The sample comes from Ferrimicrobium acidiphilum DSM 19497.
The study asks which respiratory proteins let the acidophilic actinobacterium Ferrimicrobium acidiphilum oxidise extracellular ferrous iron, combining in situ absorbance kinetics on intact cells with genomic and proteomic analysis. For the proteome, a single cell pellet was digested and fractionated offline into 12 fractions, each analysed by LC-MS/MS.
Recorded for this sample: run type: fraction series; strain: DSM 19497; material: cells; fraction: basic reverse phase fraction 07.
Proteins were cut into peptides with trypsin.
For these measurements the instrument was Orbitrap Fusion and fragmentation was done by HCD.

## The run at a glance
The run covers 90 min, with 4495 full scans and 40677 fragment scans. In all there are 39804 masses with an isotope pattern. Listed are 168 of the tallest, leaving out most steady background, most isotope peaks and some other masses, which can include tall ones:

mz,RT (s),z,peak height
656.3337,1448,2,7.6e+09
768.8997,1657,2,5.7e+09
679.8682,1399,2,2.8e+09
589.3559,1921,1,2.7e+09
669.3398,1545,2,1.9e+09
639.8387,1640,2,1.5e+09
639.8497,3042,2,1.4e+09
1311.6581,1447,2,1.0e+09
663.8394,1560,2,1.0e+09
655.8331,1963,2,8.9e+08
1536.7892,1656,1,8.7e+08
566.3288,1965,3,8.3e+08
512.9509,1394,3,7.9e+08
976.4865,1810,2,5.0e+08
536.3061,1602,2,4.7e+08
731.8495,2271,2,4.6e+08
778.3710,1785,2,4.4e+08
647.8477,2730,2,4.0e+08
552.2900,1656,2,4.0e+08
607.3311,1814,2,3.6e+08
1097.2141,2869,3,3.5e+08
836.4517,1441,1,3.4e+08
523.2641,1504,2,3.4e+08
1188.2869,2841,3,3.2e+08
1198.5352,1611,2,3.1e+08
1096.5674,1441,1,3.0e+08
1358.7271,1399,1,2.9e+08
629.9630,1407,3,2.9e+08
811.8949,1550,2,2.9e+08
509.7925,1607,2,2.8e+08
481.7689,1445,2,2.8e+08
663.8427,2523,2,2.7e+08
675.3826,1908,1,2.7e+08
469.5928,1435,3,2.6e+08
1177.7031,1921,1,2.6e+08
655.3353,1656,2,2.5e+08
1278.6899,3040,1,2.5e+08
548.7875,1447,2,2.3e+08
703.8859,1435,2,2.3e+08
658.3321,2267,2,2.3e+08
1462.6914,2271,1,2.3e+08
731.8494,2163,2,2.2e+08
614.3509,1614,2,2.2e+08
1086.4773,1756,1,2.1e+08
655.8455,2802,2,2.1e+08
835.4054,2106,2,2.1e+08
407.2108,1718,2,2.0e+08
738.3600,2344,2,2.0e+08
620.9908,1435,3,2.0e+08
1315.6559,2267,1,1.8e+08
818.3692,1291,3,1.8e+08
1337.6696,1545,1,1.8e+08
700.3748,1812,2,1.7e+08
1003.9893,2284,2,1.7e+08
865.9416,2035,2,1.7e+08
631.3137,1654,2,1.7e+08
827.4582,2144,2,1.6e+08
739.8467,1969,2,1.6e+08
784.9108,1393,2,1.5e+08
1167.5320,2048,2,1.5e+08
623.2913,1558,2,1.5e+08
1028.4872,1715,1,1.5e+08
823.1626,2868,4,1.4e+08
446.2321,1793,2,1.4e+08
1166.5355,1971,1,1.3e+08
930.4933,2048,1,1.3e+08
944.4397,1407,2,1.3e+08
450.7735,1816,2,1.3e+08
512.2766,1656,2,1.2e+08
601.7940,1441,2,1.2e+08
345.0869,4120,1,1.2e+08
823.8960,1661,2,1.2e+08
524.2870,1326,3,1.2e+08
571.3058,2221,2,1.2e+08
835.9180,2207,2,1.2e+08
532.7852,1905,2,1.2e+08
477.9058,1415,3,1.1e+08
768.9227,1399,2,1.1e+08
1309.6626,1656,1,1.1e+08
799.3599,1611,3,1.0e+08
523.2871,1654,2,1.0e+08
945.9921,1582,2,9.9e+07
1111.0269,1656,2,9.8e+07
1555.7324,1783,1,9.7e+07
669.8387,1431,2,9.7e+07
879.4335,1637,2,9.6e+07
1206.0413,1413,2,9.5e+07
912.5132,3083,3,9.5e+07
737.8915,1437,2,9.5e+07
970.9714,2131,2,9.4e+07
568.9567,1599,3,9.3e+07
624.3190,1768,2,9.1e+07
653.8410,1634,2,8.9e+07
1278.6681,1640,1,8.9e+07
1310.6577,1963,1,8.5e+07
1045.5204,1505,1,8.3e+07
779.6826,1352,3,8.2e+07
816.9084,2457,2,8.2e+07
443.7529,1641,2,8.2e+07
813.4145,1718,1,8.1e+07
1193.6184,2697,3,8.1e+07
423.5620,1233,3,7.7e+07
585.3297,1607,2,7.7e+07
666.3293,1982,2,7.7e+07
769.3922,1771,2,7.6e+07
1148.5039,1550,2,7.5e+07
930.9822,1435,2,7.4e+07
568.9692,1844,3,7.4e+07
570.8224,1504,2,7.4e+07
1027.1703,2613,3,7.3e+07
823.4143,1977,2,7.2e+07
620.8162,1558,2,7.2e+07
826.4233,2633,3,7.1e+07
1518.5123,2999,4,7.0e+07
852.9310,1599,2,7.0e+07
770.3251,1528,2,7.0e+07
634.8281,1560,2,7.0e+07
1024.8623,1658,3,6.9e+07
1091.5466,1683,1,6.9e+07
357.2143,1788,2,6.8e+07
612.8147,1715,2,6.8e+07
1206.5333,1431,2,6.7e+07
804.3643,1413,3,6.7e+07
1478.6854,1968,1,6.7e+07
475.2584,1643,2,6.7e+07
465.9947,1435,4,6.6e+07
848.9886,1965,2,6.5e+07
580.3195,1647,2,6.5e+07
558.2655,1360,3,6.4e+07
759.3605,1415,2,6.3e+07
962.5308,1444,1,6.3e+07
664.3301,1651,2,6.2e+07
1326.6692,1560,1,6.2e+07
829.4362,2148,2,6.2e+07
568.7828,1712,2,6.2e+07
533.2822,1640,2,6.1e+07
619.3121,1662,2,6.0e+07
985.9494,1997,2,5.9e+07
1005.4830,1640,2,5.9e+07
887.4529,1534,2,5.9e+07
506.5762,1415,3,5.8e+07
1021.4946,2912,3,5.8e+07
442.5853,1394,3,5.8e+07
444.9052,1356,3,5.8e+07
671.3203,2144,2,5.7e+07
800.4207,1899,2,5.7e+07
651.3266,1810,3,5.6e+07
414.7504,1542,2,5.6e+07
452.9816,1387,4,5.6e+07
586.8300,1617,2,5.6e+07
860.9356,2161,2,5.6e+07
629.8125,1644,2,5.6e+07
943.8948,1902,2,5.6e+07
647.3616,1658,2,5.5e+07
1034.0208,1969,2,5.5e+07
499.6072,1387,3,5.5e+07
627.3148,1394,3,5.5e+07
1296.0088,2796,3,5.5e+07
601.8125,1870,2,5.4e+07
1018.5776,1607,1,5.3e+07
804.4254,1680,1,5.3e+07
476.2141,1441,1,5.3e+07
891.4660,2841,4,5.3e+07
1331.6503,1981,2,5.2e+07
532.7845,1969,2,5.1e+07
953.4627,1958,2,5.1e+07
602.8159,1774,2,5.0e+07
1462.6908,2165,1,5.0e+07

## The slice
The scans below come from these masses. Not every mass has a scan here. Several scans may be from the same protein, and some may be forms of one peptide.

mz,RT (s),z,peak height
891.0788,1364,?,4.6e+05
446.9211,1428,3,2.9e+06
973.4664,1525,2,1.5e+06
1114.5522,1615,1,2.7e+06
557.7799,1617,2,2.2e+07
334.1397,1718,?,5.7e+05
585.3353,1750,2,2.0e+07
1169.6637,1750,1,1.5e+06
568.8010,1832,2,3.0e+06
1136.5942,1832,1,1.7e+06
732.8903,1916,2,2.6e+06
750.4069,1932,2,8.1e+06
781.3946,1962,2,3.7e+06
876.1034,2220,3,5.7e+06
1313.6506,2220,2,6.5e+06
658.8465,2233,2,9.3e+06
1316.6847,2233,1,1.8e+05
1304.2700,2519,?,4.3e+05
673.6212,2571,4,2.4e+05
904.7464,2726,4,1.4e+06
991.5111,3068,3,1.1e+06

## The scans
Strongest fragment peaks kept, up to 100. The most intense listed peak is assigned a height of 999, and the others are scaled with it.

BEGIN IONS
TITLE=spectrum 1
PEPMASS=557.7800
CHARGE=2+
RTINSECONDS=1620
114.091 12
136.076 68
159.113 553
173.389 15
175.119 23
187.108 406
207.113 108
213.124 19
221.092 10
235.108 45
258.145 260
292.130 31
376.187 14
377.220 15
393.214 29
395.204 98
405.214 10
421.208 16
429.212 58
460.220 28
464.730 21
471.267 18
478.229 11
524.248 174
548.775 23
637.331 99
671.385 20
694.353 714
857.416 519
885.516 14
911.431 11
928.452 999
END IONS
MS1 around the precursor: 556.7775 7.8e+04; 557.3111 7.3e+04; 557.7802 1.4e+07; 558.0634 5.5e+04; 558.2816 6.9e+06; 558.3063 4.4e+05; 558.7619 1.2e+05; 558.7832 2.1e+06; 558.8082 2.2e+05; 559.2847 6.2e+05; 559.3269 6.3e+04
Peak labels: [(175.119, "y1 +R"), (395.204, "y3 +GY"), (524.248, "y4 +E"), (637.331, "y5 +I"), (694.353, "y6 +G"), (857.416, "y7 +Y"), (429.212, "y7++"), (928.452, "y8 +A"), (464.730, "y8++"), (187.108, "b2 +SV"), (258.145, "b3 +A"), (421.208, "b4 +Y"), (478.229, "b5 +G"), (911.431, "y8-NH3"), (460.220, "b5-H2O"), (159.113, "a2"), (393.214, "a4"), (548.775, "p-H2O++"), (207.113, "AY-CO internal"), (221.092, "YG internal"), (235.108, "AY internal"), (292.130, "AYG internal"), (405.214, "AYGI internal"), (136.076, "Y immonium")]
Top candidate: SVAYGIEGYR
Confidence in the match: 99%
Protein: 2-oxoisovalerate dehydrogenase subunit alpha (bkdA, A0A0D8FVA3)

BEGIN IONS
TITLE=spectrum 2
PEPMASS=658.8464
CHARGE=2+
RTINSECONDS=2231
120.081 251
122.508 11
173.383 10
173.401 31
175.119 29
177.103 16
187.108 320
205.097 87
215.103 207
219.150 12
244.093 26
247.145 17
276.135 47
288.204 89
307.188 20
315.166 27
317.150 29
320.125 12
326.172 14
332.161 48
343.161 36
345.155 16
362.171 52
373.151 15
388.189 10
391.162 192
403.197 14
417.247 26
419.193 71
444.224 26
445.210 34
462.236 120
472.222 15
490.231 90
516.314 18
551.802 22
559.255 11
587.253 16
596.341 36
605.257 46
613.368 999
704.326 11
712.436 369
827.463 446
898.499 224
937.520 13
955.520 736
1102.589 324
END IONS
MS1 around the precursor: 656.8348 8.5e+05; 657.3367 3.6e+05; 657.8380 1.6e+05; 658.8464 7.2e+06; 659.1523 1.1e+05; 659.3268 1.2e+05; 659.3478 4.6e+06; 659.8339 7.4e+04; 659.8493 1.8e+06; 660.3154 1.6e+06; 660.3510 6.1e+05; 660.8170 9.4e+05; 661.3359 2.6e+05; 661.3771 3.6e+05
Peak labels: [(175.119, "y1 +R"), (288.204, "y2 +L"), (417.247, "y3 +E"), (516.314, "y4 +V"), (613.368, "y5 +P"), (712.436, "y6 +V"), (827.463, "y7 +D"), (898.499, "y8 +A"), (955.520, "y9 +G"), (1102.589, "y10 +F"), (551.802, "y10++"), (215.103, "b2 +DV"), (362.171, "b3 +F"), (419.193, "b4 +G"), (490.231, "b5 +A"), (605.257, "b6 +D"), (704.326, "b7 +V"), (596.341, "y5-NH3"), (937.520, "y9-H2O"), (472.222, "b5-H2O"), (187.108, "a2"), (462.236, "a5"), (177.103, "FG-CO internal"), (205.097, "FG internal"), (219.150, "VF-CO internal"), (244.093, "GAD internal"), (247.145, "VF internal"), (276.135, "FGA internal"), (326.172, "PVE internal"), (343.161, "GADV internal"), (391.162, "FGAD internal"), (120.081, "F immonium")]
Top candidate: DVFGADVPVELR
Confidence in the match: 99%
Protein: Malate dehydrogenase (mdh, A0A0D8FV66)

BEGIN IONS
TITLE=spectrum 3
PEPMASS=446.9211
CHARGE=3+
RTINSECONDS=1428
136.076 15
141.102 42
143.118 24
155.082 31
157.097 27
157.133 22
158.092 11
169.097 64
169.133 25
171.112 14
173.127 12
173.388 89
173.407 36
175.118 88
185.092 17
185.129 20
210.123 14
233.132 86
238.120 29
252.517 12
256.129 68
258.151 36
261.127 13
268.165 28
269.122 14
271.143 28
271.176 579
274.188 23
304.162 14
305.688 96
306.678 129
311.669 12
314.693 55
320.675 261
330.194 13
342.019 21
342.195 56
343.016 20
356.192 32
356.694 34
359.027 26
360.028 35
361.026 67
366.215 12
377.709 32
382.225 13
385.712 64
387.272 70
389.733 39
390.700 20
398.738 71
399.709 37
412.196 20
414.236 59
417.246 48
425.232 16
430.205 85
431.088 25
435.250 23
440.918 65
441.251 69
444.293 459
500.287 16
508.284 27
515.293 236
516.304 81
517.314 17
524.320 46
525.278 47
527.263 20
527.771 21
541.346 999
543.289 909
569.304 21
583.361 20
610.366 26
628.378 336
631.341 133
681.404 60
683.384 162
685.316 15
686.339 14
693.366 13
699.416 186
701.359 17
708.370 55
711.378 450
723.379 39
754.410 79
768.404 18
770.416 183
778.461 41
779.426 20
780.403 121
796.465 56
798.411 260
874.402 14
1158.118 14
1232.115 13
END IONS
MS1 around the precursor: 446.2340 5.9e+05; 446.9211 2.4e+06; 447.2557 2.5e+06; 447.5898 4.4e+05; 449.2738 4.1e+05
Peak labels: [(175.118, "y1 +R"), (274.188, "y2 +V"), (387.272, "y3 +L"), (444.293, "y4 +G"), (541.346, "y5 +P"), (271.176, "y5++"), (628.378, "y6 +S"), (314.693, "y6++"), (699.416, "y7 +A"), (796.465, "y8 +P"), (398.738, "y8++"), (430.205, "b4"), (543.289, "b5 +L"), (320.675, "b6++ +P"), (711.378, "b7 +A"), (356.192, "b7++"), (798.411, "b8 +S"), (399.709, "b8++"), (158.092, "y1-NH3"), (524.320, "y5-NH3"), (610.366, "y6-H2O"), (305.688, "y6-H2O++"), (681.404, "y7-H2O"), (778.461, "y8-H2O"), (389.733, "y8-H2O++"), (269.122, "b2-NH3"), (412.196, "b4-H2O"), (525.278, "b5-H2O"), (311.669, "b6-H2O++"), (693.366, "b7-H2O"), (780.403, "b8-H2O"), (390.700, "b8-H2O++"), (515.293, "a5"), (683.384, "a7"), (770.416, "a8"), (440.918, "p-H2O+++"), (141.102, "PA-CO internal"), (143.118, "GL-CO internal"), (155.082, "PG internal"), (157.097, "SP-CO internal"), (169.097, "PA internal"), (171.112, "GL internal"), (185.092, "SP internal"), (238.120, "PAS-H2O internal"), (256.129, "PAS internal"), (268.165, "GLP internal"), (441.251, "p-H2O+++ 13C")]
Top candidate: ERSGLPASPGLVR
Confidence in the match: 99%
Protein: DoxX (FEAC_11820, A0A0D8FVA8)

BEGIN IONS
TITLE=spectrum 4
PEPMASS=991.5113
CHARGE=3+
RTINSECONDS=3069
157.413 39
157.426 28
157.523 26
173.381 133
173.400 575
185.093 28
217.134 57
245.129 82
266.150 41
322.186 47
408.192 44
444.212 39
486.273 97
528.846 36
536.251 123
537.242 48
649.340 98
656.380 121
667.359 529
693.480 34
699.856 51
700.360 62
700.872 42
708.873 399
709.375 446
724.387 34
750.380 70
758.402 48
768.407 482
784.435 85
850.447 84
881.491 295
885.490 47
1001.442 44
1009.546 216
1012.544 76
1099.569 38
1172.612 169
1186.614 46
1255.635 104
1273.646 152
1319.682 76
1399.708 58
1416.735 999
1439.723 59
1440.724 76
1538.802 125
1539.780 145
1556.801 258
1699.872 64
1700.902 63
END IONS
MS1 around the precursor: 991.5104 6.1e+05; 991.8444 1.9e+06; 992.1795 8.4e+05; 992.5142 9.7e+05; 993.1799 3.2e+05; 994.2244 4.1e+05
Peak labels: no assignments
Top candidate: no confident match

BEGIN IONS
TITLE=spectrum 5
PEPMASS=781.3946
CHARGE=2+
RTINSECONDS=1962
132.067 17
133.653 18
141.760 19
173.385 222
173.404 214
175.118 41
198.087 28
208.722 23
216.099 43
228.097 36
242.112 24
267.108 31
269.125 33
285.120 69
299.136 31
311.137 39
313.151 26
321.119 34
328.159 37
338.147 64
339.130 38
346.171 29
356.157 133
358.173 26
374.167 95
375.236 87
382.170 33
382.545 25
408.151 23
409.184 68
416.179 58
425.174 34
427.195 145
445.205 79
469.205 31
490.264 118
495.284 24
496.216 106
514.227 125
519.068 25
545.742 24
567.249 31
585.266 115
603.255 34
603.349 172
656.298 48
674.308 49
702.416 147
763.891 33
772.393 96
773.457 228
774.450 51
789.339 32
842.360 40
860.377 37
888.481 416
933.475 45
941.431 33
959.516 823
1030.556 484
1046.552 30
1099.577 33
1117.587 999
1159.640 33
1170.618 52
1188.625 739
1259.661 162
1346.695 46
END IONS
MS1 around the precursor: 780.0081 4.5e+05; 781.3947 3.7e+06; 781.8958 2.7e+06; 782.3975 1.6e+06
Peak labels: [(175.118, "y1 +R"), (375.236, "y3 +TV"), (490.264, "y4 +D"), (603.349, "y5 +I"), (702.416, "y6 +V"), (773.457, "y7 +A"), (888.481, "y8 +N[Deamidated]"), (959.516, "y9 +A"), (1030.556, "y10 +A"), (1117.587, "y11 +S"), (1188.625, "y12 +A"), (1259.661, "y13 +A"), (1346.695, "y14 +S"), (216.099, "b3 +GAS"), (374.167, "b5 +SA"), (445.205, "b6 +A"), (674.308, "b9 +SAA"), (789.339, "b10 +N[Deamidated]"), (860.377, "b11 +A"), (1099.577, "y11-H2O"), (1170.618, "y12-H2O"), (198.087, "b3-H2O"), (285.120, "b4-H2O"), (356.157, "b5-H2O"), (427.195, "b6-H2O"), (514.227, "b7-H2O"), (585.266, "b8-H2O"), (656.298, "b9-H2O"), (842.360, "b11-H2O"), (941.431, "b12-H2O"), (346.171, "a5"), (772.393, "p-H2O++")]
Top candidate: GASSAASAAN[Deamidated]AVIDTVR
Confidence in the match: 99%
Protein: Malate dehydrogenase (mdh, A0A0D8FV66)

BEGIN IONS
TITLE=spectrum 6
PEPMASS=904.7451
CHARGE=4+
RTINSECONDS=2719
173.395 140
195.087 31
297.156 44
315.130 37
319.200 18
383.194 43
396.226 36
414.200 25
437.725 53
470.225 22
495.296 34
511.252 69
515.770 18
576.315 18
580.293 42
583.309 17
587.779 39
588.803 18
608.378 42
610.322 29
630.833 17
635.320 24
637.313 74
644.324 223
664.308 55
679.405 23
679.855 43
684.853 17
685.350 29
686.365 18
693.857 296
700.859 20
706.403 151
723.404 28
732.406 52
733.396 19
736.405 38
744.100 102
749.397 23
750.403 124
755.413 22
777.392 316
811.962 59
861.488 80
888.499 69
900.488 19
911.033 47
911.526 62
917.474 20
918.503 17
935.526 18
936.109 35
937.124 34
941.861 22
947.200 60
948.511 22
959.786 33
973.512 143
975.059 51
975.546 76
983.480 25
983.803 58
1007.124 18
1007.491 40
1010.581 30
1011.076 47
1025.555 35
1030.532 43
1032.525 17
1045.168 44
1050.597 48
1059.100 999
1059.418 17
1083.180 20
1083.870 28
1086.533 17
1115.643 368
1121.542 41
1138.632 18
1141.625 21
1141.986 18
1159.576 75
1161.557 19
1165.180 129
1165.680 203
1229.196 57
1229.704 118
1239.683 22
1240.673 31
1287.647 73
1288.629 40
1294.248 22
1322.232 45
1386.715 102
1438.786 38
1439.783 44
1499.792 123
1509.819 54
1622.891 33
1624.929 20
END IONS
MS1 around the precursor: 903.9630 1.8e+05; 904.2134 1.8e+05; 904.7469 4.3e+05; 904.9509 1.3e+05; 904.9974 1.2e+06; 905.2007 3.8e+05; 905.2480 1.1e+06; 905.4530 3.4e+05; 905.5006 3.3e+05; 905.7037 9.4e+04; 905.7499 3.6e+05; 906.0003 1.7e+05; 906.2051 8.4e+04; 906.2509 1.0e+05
Peak labels: [(319.200, "y3 +ATK"), (576.315, "y5 +AW"), (732.406, "y7 +GV"), (888.499, "y9 +GV"), (1025.555, "y10 +H"), (1138.632, "y11 +L"), (1239.683, "y12 +T"), (1438.786, "y14 +AQ"), (1509.819, "y15 +A"), (755.413, "y15++"), (1622.891, "y16 +I"), (811.962, "y16++"), (861.488, "y17++ +V"), (911.033, "y18++ +V"), (975.059, "y19++ +Q"), (1010.581, "y20++ +A"), (1059.100, "y21++ +P"), (706.403, "y21+++"), (1115.643, "y22++ +L"), (744.100, "y22+++"), (1165.180, "y23++ +V"), (1229.196, "y24++ +Q"), (1322.232, "y26++ +GE"), (947.200, "y28+++ +PV"), (195.087, "b2 +GH"), (664.308, "b7"), (777.392, "b8 +I"), (437.725, "b9++ +P"), (973.512, "b10 +V"), (1030.532, "b11 +G"), (515.770, "b11++"), (1159.576, "b12 +E"), (580.293, "b12++"), (1287.647, "b13 +Q"), (644.324, "b13++"), (1386.715, "b14 +V"), (693.857, "b14++"), (1499.792, "b15 +L"), (750.403, "b15++"), (1050.597, "y21-NH3++"), (635.320, "b13-H2O++"), (684.853, "b14-H2O++"), (685.350, "b14-NH3++"), (749.397, "a8"), (900.488, "p-NH3++++"), (297.156, "PAQ internal"), (315.130, "GEQ internal"), (383.194, "GDIP internal"), (396.226, "PAQV internal"), (414.200, "VGEQ internal"), (470.225, "PSLGD internal"), (495.296, "PAQVV internal"), (511.252, "PVGEQ internal"), (583.309, "PSLGDI internal"), (608.378, "PAQVVI internal"), (610.322, "PVGEQV internal"), (911.526, "y18++ 13C"), (1011.076, "y20++ 13C"), (1165.680, "y23++ 13C"), (1229.704, "y24++ 13C"), (1439.783, "y14 13C")]
Top candidate: GHPSLGDIPVGEQVLPAQVVIAAQTLHGVGVAWATK
Confidence in the match: 99%
Protein: 2-oxoisovalerate dehydrogenase subunit alpha (bkdA, A0A0D8FVA3)

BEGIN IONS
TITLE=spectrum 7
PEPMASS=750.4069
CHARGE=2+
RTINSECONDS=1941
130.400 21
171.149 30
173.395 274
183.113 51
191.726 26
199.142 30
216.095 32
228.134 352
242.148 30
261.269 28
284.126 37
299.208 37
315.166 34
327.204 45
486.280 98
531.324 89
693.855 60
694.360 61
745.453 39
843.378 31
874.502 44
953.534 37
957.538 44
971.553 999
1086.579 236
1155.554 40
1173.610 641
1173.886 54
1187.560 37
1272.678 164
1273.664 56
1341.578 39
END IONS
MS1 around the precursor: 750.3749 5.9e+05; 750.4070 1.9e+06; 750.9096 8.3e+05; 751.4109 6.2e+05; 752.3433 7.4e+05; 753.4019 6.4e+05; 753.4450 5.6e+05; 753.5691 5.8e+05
Peak labels: [(531.324, "y5"), (745.453, "y7 +TI"), (874.502, "y8 +E"), (971.553, "y9 +P"), (486.280, "y9++"), (1086.579, "y10 +D"), (1173.610, "y11 +S"), (1272.678, "y12 +V"), (228.134, "b3 +GAV"), (327.204, "b4 +V"), (953.534, "y9-H2O"), (299.208, "a4"), (171.149, "VV-CO internal"), (199.142, "VV internal")]
Top candidate: GAVVSDPETIATAIR
Confidence in the match: 99%
Protein: Threonine synthase (thrC, A0A0D8FX78)

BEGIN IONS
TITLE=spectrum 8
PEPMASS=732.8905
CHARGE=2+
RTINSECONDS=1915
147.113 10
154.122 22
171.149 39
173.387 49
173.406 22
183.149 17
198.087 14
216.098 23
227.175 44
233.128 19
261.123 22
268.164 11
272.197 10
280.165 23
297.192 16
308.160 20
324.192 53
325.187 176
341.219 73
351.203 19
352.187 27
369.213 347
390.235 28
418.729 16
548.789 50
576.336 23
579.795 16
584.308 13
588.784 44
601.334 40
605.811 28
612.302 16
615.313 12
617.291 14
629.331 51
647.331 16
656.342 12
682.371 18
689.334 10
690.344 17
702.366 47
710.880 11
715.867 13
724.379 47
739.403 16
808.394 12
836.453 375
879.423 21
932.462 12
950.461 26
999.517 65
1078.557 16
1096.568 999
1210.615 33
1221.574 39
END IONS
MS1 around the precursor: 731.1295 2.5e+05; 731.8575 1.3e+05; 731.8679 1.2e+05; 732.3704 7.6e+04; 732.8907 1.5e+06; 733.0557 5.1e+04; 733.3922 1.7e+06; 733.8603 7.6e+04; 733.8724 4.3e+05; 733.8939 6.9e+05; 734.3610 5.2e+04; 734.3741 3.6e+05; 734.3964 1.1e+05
Peak labels: no assignments
Top candidate: not identified

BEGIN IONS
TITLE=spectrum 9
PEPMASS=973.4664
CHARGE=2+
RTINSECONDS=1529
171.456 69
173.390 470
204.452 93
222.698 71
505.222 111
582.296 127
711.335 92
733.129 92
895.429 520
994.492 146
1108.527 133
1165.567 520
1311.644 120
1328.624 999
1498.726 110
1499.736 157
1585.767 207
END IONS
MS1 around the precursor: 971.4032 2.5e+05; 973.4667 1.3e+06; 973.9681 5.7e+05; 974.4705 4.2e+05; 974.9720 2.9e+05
Peak labels: [(895.429, "y9"), (994.492, "y10 +V"), (1165.567, "y12 +GN"), (1328.624, "y13 +Y"), (1498.726, "y15 +GI"), (1585.767, "y16 +S"), (505.222, "b6"), (1108.527, "b12"), (1499.736, "y15 13C")]
Top candidate: TTSASGIYGNVGQSNYGAAK
Confidence in the match: 90%
Protein: Putative short-chain type dehydrogenase/reductase (FEAC_14920, A0A0D8FTW6)

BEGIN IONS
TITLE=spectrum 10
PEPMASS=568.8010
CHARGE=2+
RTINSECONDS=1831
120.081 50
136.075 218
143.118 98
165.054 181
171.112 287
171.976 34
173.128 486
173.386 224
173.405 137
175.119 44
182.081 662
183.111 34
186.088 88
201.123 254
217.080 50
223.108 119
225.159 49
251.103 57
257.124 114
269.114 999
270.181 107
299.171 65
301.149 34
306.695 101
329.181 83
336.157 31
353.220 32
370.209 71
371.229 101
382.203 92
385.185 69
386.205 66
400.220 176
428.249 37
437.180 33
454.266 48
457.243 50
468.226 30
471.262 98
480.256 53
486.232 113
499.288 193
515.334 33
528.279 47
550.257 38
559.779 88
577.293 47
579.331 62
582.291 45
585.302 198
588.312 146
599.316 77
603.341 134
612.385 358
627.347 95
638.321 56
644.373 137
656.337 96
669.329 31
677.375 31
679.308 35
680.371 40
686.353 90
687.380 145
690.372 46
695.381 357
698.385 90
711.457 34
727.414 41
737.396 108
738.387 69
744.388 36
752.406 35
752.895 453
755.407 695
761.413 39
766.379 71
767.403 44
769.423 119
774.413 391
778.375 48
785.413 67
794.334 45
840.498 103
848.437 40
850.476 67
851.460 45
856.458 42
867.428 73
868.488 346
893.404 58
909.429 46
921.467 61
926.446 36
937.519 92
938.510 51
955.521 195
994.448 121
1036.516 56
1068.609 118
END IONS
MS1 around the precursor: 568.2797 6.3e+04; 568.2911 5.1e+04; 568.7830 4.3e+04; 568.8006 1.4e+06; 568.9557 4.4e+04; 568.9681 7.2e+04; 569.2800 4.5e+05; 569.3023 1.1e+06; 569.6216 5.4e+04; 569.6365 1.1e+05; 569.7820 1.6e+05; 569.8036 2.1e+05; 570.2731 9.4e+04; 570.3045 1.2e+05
Peak labels: [(182.081, "y1 +Y"), (269.114, "y2 +S"), (382.203, "y3 +I"), (638.321, "y6 +AGQ"), (766.379, "y8 +GA"), (867.428, "y9 +T"), (171.112, "b2 +VA"), (270.181, "b3 +V"), (371.229, "b4 +T"), (428.249, "b5 +G"), (499.288, "b6 +A"), (627.347, "b8 +AG"), (755.407, "b9 +Q"), (868.488, "b10 +I"), (955.521, "b11 +S"), (251.103, "y2-H2O"), (550.257, "y5-NH3"), (353.220, "b4-H2O"), (737.396, "b9-H2O"), (738.387, "b9-NH3"), (850.476, "b10-H2O"), (851.460, "b10-NH3"), (937.519, "b11-H2O"), (938.510, "b11-NH3"), (143.118, "a2"), (727.414, "a9"), (840.498, "a10"), (257.124, "AGQ internal"), (299.171, "GQI internal"), (301.149, "TGAA internal"), (329.181, "QIS internal"), (370.209, "AGQI internal"), (386.205, "GQIS internal"), (136.075, "Y immonium")]
Top candidate: VAVTGAAGQISY
Confidence in the match: 99%
Protein: Malate dehydrogenase (mdh, A0A0D8FV66)

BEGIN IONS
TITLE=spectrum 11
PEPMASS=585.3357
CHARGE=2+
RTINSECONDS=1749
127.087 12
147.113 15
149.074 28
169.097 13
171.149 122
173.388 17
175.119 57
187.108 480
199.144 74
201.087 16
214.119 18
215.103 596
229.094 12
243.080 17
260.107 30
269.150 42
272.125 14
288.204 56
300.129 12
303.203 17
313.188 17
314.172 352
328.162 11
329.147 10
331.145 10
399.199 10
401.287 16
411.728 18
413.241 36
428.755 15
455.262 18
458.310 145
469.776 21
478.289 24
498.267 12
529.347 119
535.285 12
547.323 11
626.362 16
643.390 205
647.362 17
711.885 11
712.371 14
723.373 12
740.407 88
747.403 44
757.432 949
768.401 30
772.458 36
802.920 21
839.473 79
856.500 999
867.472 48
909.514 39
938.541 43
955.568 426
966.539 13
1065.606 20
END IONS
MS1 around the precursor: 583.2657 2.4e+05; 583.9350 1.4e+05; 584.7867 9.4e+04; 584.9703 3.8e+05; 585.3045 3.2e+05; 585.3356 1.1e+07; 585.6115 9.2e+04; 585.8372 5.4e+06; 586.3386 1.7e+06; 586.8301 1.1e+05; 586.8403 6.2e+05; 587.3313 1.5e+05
Peak labels: [(175.119, "y1 +R"), (288.204, "y2 +L"), (401.287, "y3 +I"), (458.310, "y4 +G"), (529.347, "y5 +A"), (643.390, "y6 +N"), (757.432, "y7 +N"), (856.500, "y8 +V"), (428.755, "y8++"), (955.568, "y9 +V"), (478.289, "y9++"), (215.103, "b2 +DV"), (314.172, "b3 +V"), (413.241, "b4 +V"), (626.362, "y6-NH3"), (740.407, "y7-NH3"), (839.473, "y8-NH3"), (938.541, "y9-NH3"), (469.776, "y9-NH3++"), (187.108, "a2"), (171.149, "VV-CO internal"), (199.144, "VV internal"), (214.119, "VN internal"), (229.094, "NN internal"), (300.129, "NNA internal"), (313.188, "VVN internal"), (328.162, "VNN internal"), (399.199, "VNNA internal")]
Top candidate: DVVVNNAGILR
Confidence in the match: 99%
Protein: Putative short-chain type dehydrogenase/reductase (FEAC_14920, A0A0D8FTW6)

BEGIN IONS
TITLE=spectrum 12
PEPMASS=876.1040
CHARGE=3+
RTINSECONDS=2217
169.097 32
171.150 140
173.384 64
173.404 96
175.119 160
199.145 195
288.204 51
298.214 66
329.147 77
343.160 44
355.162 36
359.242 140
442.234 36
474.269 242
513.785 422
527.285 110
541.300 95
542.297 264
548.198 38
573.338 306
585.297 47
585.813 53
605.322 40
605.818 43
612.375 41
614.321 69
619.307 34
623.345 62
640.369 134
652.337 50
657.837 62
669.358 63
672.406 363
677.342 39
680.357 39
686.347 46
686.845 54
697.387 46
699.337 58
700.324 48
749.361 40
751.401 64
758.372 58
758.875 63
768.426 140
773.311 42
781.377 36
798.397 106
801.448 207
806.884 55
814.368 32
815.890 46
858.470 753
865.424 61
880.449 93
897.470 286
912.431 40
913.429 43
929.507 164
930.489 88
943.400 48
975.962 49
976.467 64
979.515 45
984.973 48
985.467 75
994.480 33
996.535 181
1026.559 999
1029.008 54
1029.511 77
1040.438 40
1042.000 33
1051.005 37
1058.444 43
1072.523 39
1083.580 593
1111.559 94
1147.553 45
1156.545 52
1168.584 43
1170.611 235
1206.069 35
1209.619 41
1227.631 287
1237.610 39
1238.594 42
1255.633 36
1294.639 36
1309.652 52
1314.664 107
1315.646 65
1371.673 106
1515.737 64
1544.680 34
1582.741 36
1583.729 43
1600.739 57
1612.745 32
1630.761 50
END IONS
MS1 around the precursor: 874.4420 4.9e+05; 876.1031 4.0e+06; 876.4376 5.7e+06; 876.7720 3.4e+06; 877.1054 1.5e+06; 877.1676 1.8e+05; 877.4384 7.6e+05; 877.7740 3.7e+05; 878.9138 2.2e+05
Peak labels: [(175.119, "y1 +R"), (288.204, "y2 +I"), (359.242, "y3 +A"), (474.269, "y4 +D"), (573.338, "y5 +V"), (672.406, "y6 +V"), (801.448, "y7 +E"), (858.470, "y8 +G"), (929.507, "y9 +A"), (1026.559, "y10 +P"), (513.785, "y10++"), (1083.580, "y11 +G"), (542.297, "y11++"), (1170.611, "y12 +S"), (585.813, "y12++"), (1227.631, "y13 +G"), (614.321, "y13++"), (1314.664, "y14 +S"), (657.837, "y14++"), (1371.673, "y15 +G"), (686.347, "y15++"), (1515.737, "y17 +GS"), (758.372, "y17++"), (1630.761, "y18 +D"), (815.890, "y18++"), (865.424, "y19++ +V"), (199.145, "b2 +VV"), (298.214, "b3 +V"), (527.285, "b5 +ND"), (640.369, "b6 +L"), (697.387, "b7 +G"), (768.426, "b8 +A"), (897.470, "b9 +E"), (996.535, "b10 +V"), (1111.559, "b11 +D"), (1168.584, "b12 +G"), (1255.633, "b13 +S"), (1600.739, "b18"), (1209.619, "y13-H2O"), (605.322, "y13-H2O++"), (677.342, "y15-H2O++"), (749.361, "y17-H2O++"), (1612.745, "y18-H2O"), (806.884, "y18-H2O++"), (984.973, "y22-H2O++"), (985.467, "y22-NH3++"), (1042.000, "y23-NH3++"), (1156.545, "y25-NH3++"), (1206.069, "y26-NH3++"), (623.345, "b6-NH3"), (680.357, "b7-NH3"), (751.401, "b8-NH3"), (880.449, "b9-NH3"), (979.515, "b10-NH3"), (1237.610, "b13-H2O"), (1238.594, "b13-NH3"), (1294.639, "b14-H2O"), (1582.741, "b18-H2O"), (1583.729, "b18-NH3"), (171.150, "a2"), (612.375, "a6"), (169.097, "PA internal"), (329.147, "VND internal"), (343.160, "NDL internal"), (355.162, "PAGE internal"), (686.845, "y15++ 13C"), (758.875, "y17++ 13C")]
Top candidate: VVVNDLGAEVDGSGSGSGPAGEVVDAIR
Confidence in the match: 99%
Protein: Putative short-chain type dehydrogenase/reductase (FEAC_14920, A0A0D8FTW6)

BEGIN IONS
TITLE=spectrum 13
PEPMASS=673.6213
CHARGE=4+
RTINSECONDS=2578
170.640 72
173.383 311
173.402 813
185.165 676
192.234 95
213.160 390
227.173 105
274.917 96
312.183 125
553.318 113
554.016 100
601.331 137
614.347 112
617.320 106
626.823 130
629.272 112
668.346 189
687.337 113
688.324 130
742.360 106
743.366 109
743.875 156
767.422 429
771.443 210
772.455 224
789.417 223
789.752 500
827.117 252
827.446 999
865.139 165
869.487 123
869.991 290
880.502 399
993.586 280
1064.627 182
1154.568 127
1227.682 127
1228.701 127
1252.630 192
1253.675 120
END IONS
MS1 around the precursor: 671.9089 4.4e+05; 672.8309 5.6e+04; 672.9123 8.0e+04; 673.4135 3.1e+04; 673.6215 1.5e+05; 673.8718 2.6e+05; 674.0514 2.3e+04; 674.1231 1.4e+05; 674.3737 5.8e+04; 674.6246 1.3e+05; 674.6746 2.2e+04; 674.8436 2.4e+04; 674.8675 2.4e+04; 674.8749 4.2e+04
Peak labels: [(312.183, "y2 +HR"), (553.318, "y4 +QL"), (668.346, "y5 +D"), (767.422, "y6 +V"), (880.502, "y7 +L"), (993.586, "y8 +L"), (1064.627, "y9 +A"), (1227.682, "y10 +Y"), (614.347, "y10++"), (869.487, "y16++"), (789.417, "y22+++"), (827.117, "y23+++ +L"), (213.160, "b2 +VL"), (185.165, "a2"), (789.752, "y22+++ 13C")]
Top candidate: VLLGEAAHYPLSGGVYALLVDQLHR
Confidence in the match: 90%
Protein: Colanic acid/biofilm transcriptional regulator (FEAC_12430, A0A0D8FVD7)

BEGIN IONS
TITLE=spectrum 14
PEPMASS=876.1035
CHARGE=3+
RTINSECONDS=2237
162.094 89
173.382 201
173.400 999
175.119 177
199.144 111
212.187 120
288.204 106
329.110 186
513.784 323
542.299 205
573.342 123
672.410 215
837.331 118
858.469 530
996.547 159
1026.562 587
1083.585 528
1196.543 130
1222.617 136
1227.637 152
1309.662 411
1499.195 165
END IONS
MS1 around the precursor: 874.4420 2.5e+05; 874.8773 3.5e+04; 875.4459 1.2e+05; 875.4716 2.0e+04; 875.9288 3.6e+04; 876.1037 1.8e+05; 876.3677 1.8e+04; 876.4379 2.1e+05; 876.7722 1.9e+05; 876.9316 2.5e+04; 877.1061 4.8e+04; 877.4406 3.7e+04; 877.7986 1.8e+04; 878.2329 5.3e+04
The same precursor as scan 12 and at about the same time. The peaks in common include that scan's y5, y6, y8, y10, y10++, y11, y11++ and y13.
Peak labels: [(175.119, "y1 +R"), (288.204, "y2 +I"), (573.342, "y5 +VDA"), (672.410, "y6 +V"), (858.469, "y8 +GE"), (1026.562, "y10 +PA"), (513.784, "y10++"), (1083.585, "y11 +G"), (542.299, "y11++"), (1227.637, "y13 +GS"), (199.144, "b2 +VV"), (996.547, "b10")]
Top candidate: VVVNDLGAEVDGSGSGSGPAGEVVDAIR
Confidence in the match: 90%
Protein: Putative short-chain type dehydrogenase/reductase (FEAC_14920, A0A0D8FTW6)

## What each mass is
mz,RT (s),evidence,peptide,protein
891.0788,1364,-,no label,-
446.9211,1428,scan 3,ERSGLPASPGLVR,DoxX (A0A0D8FVA8)
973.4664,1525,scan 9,TTSASGIYGNVGQSNYGAAK,Putative short-chain type dehydrogenase/reductase (A0A0D8FTW6)
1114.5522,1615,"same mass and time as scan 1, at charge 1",SVAYGIEGYR,bkdA
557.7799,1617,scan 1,SVAYGIEGYR,bkdA
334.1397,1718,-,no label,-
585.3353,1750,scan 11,DVVVNNAGILR,Putative short-chain type dehydrogenase/reductase (A0A0D8FTW6)
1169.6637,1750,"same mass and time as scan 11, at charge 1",DVVVNNAGILR,Putative short-chain type dehydrogenase/reductase (A0A0D8FTW6)
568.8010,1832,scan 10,VAVTGAAGQISY,mdh
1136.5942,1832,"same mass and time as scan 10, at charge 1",VAVTGAAGQISY,mdh
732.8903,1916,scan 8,no label,-
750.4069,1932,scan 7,GAVVSDPETIATAIR,thrC
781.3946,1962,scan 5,GASSAASAAN[Deamidated]AVIDTVR,mdh
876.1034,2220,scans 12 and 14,VVVNDLGAEVDGSGSGSGPAGEVVDAIR,Putative short-chain type dehydrogenase/reductase (A0A0D8FTW6)
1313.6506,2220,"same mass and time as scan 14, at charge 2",VVVNDLGAEVDGSGSGSGPAGEVVDAIR,Putative short-chain type dehydrogenase/reductase (A0A0D8FTW6)
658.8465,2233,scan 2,DVFGADVPVELR,mdh
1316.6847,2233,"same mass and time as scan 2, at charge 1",DVFGADVPVELR,mdh
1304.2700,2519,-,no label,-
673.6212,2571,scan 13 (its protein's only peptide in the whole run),VLLGEAAHYPLSGGVYALLVDQLHR,Colanic acid/biofilm transcriptional regulator (A0A0D8FVD7) (rests on one peptide)
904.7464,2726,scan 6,GHPSLGDIPVGEQVLPAQVVIAAQTLHGVGVAWATK,bkdA
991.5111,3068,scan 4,no label,-

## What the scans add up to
- Scans 1 and 6: 2 peptides of 2-oxoisovalerate dehydrogenase subunit alpha (bkdA, A0A0D8FVA3). These scans cover residues 110-145 and 209-218 of its 356 residues.
- Scans 2, 5 and 10: 3 peptides of Malate dehydrogenase (mdh, A0A0D8FV66). These scans cover residues 7-18, 28-39 and 235-251 of its 327 residues.
- Scans 9, 11, 12 and 14: 3 peptides of Putative short-chain type dehydrogenase/reductase (FEAC_14920, A0A0D8FTW6). These scans cover residues 34-61, 95-105 and 156-175 of its 304 residues.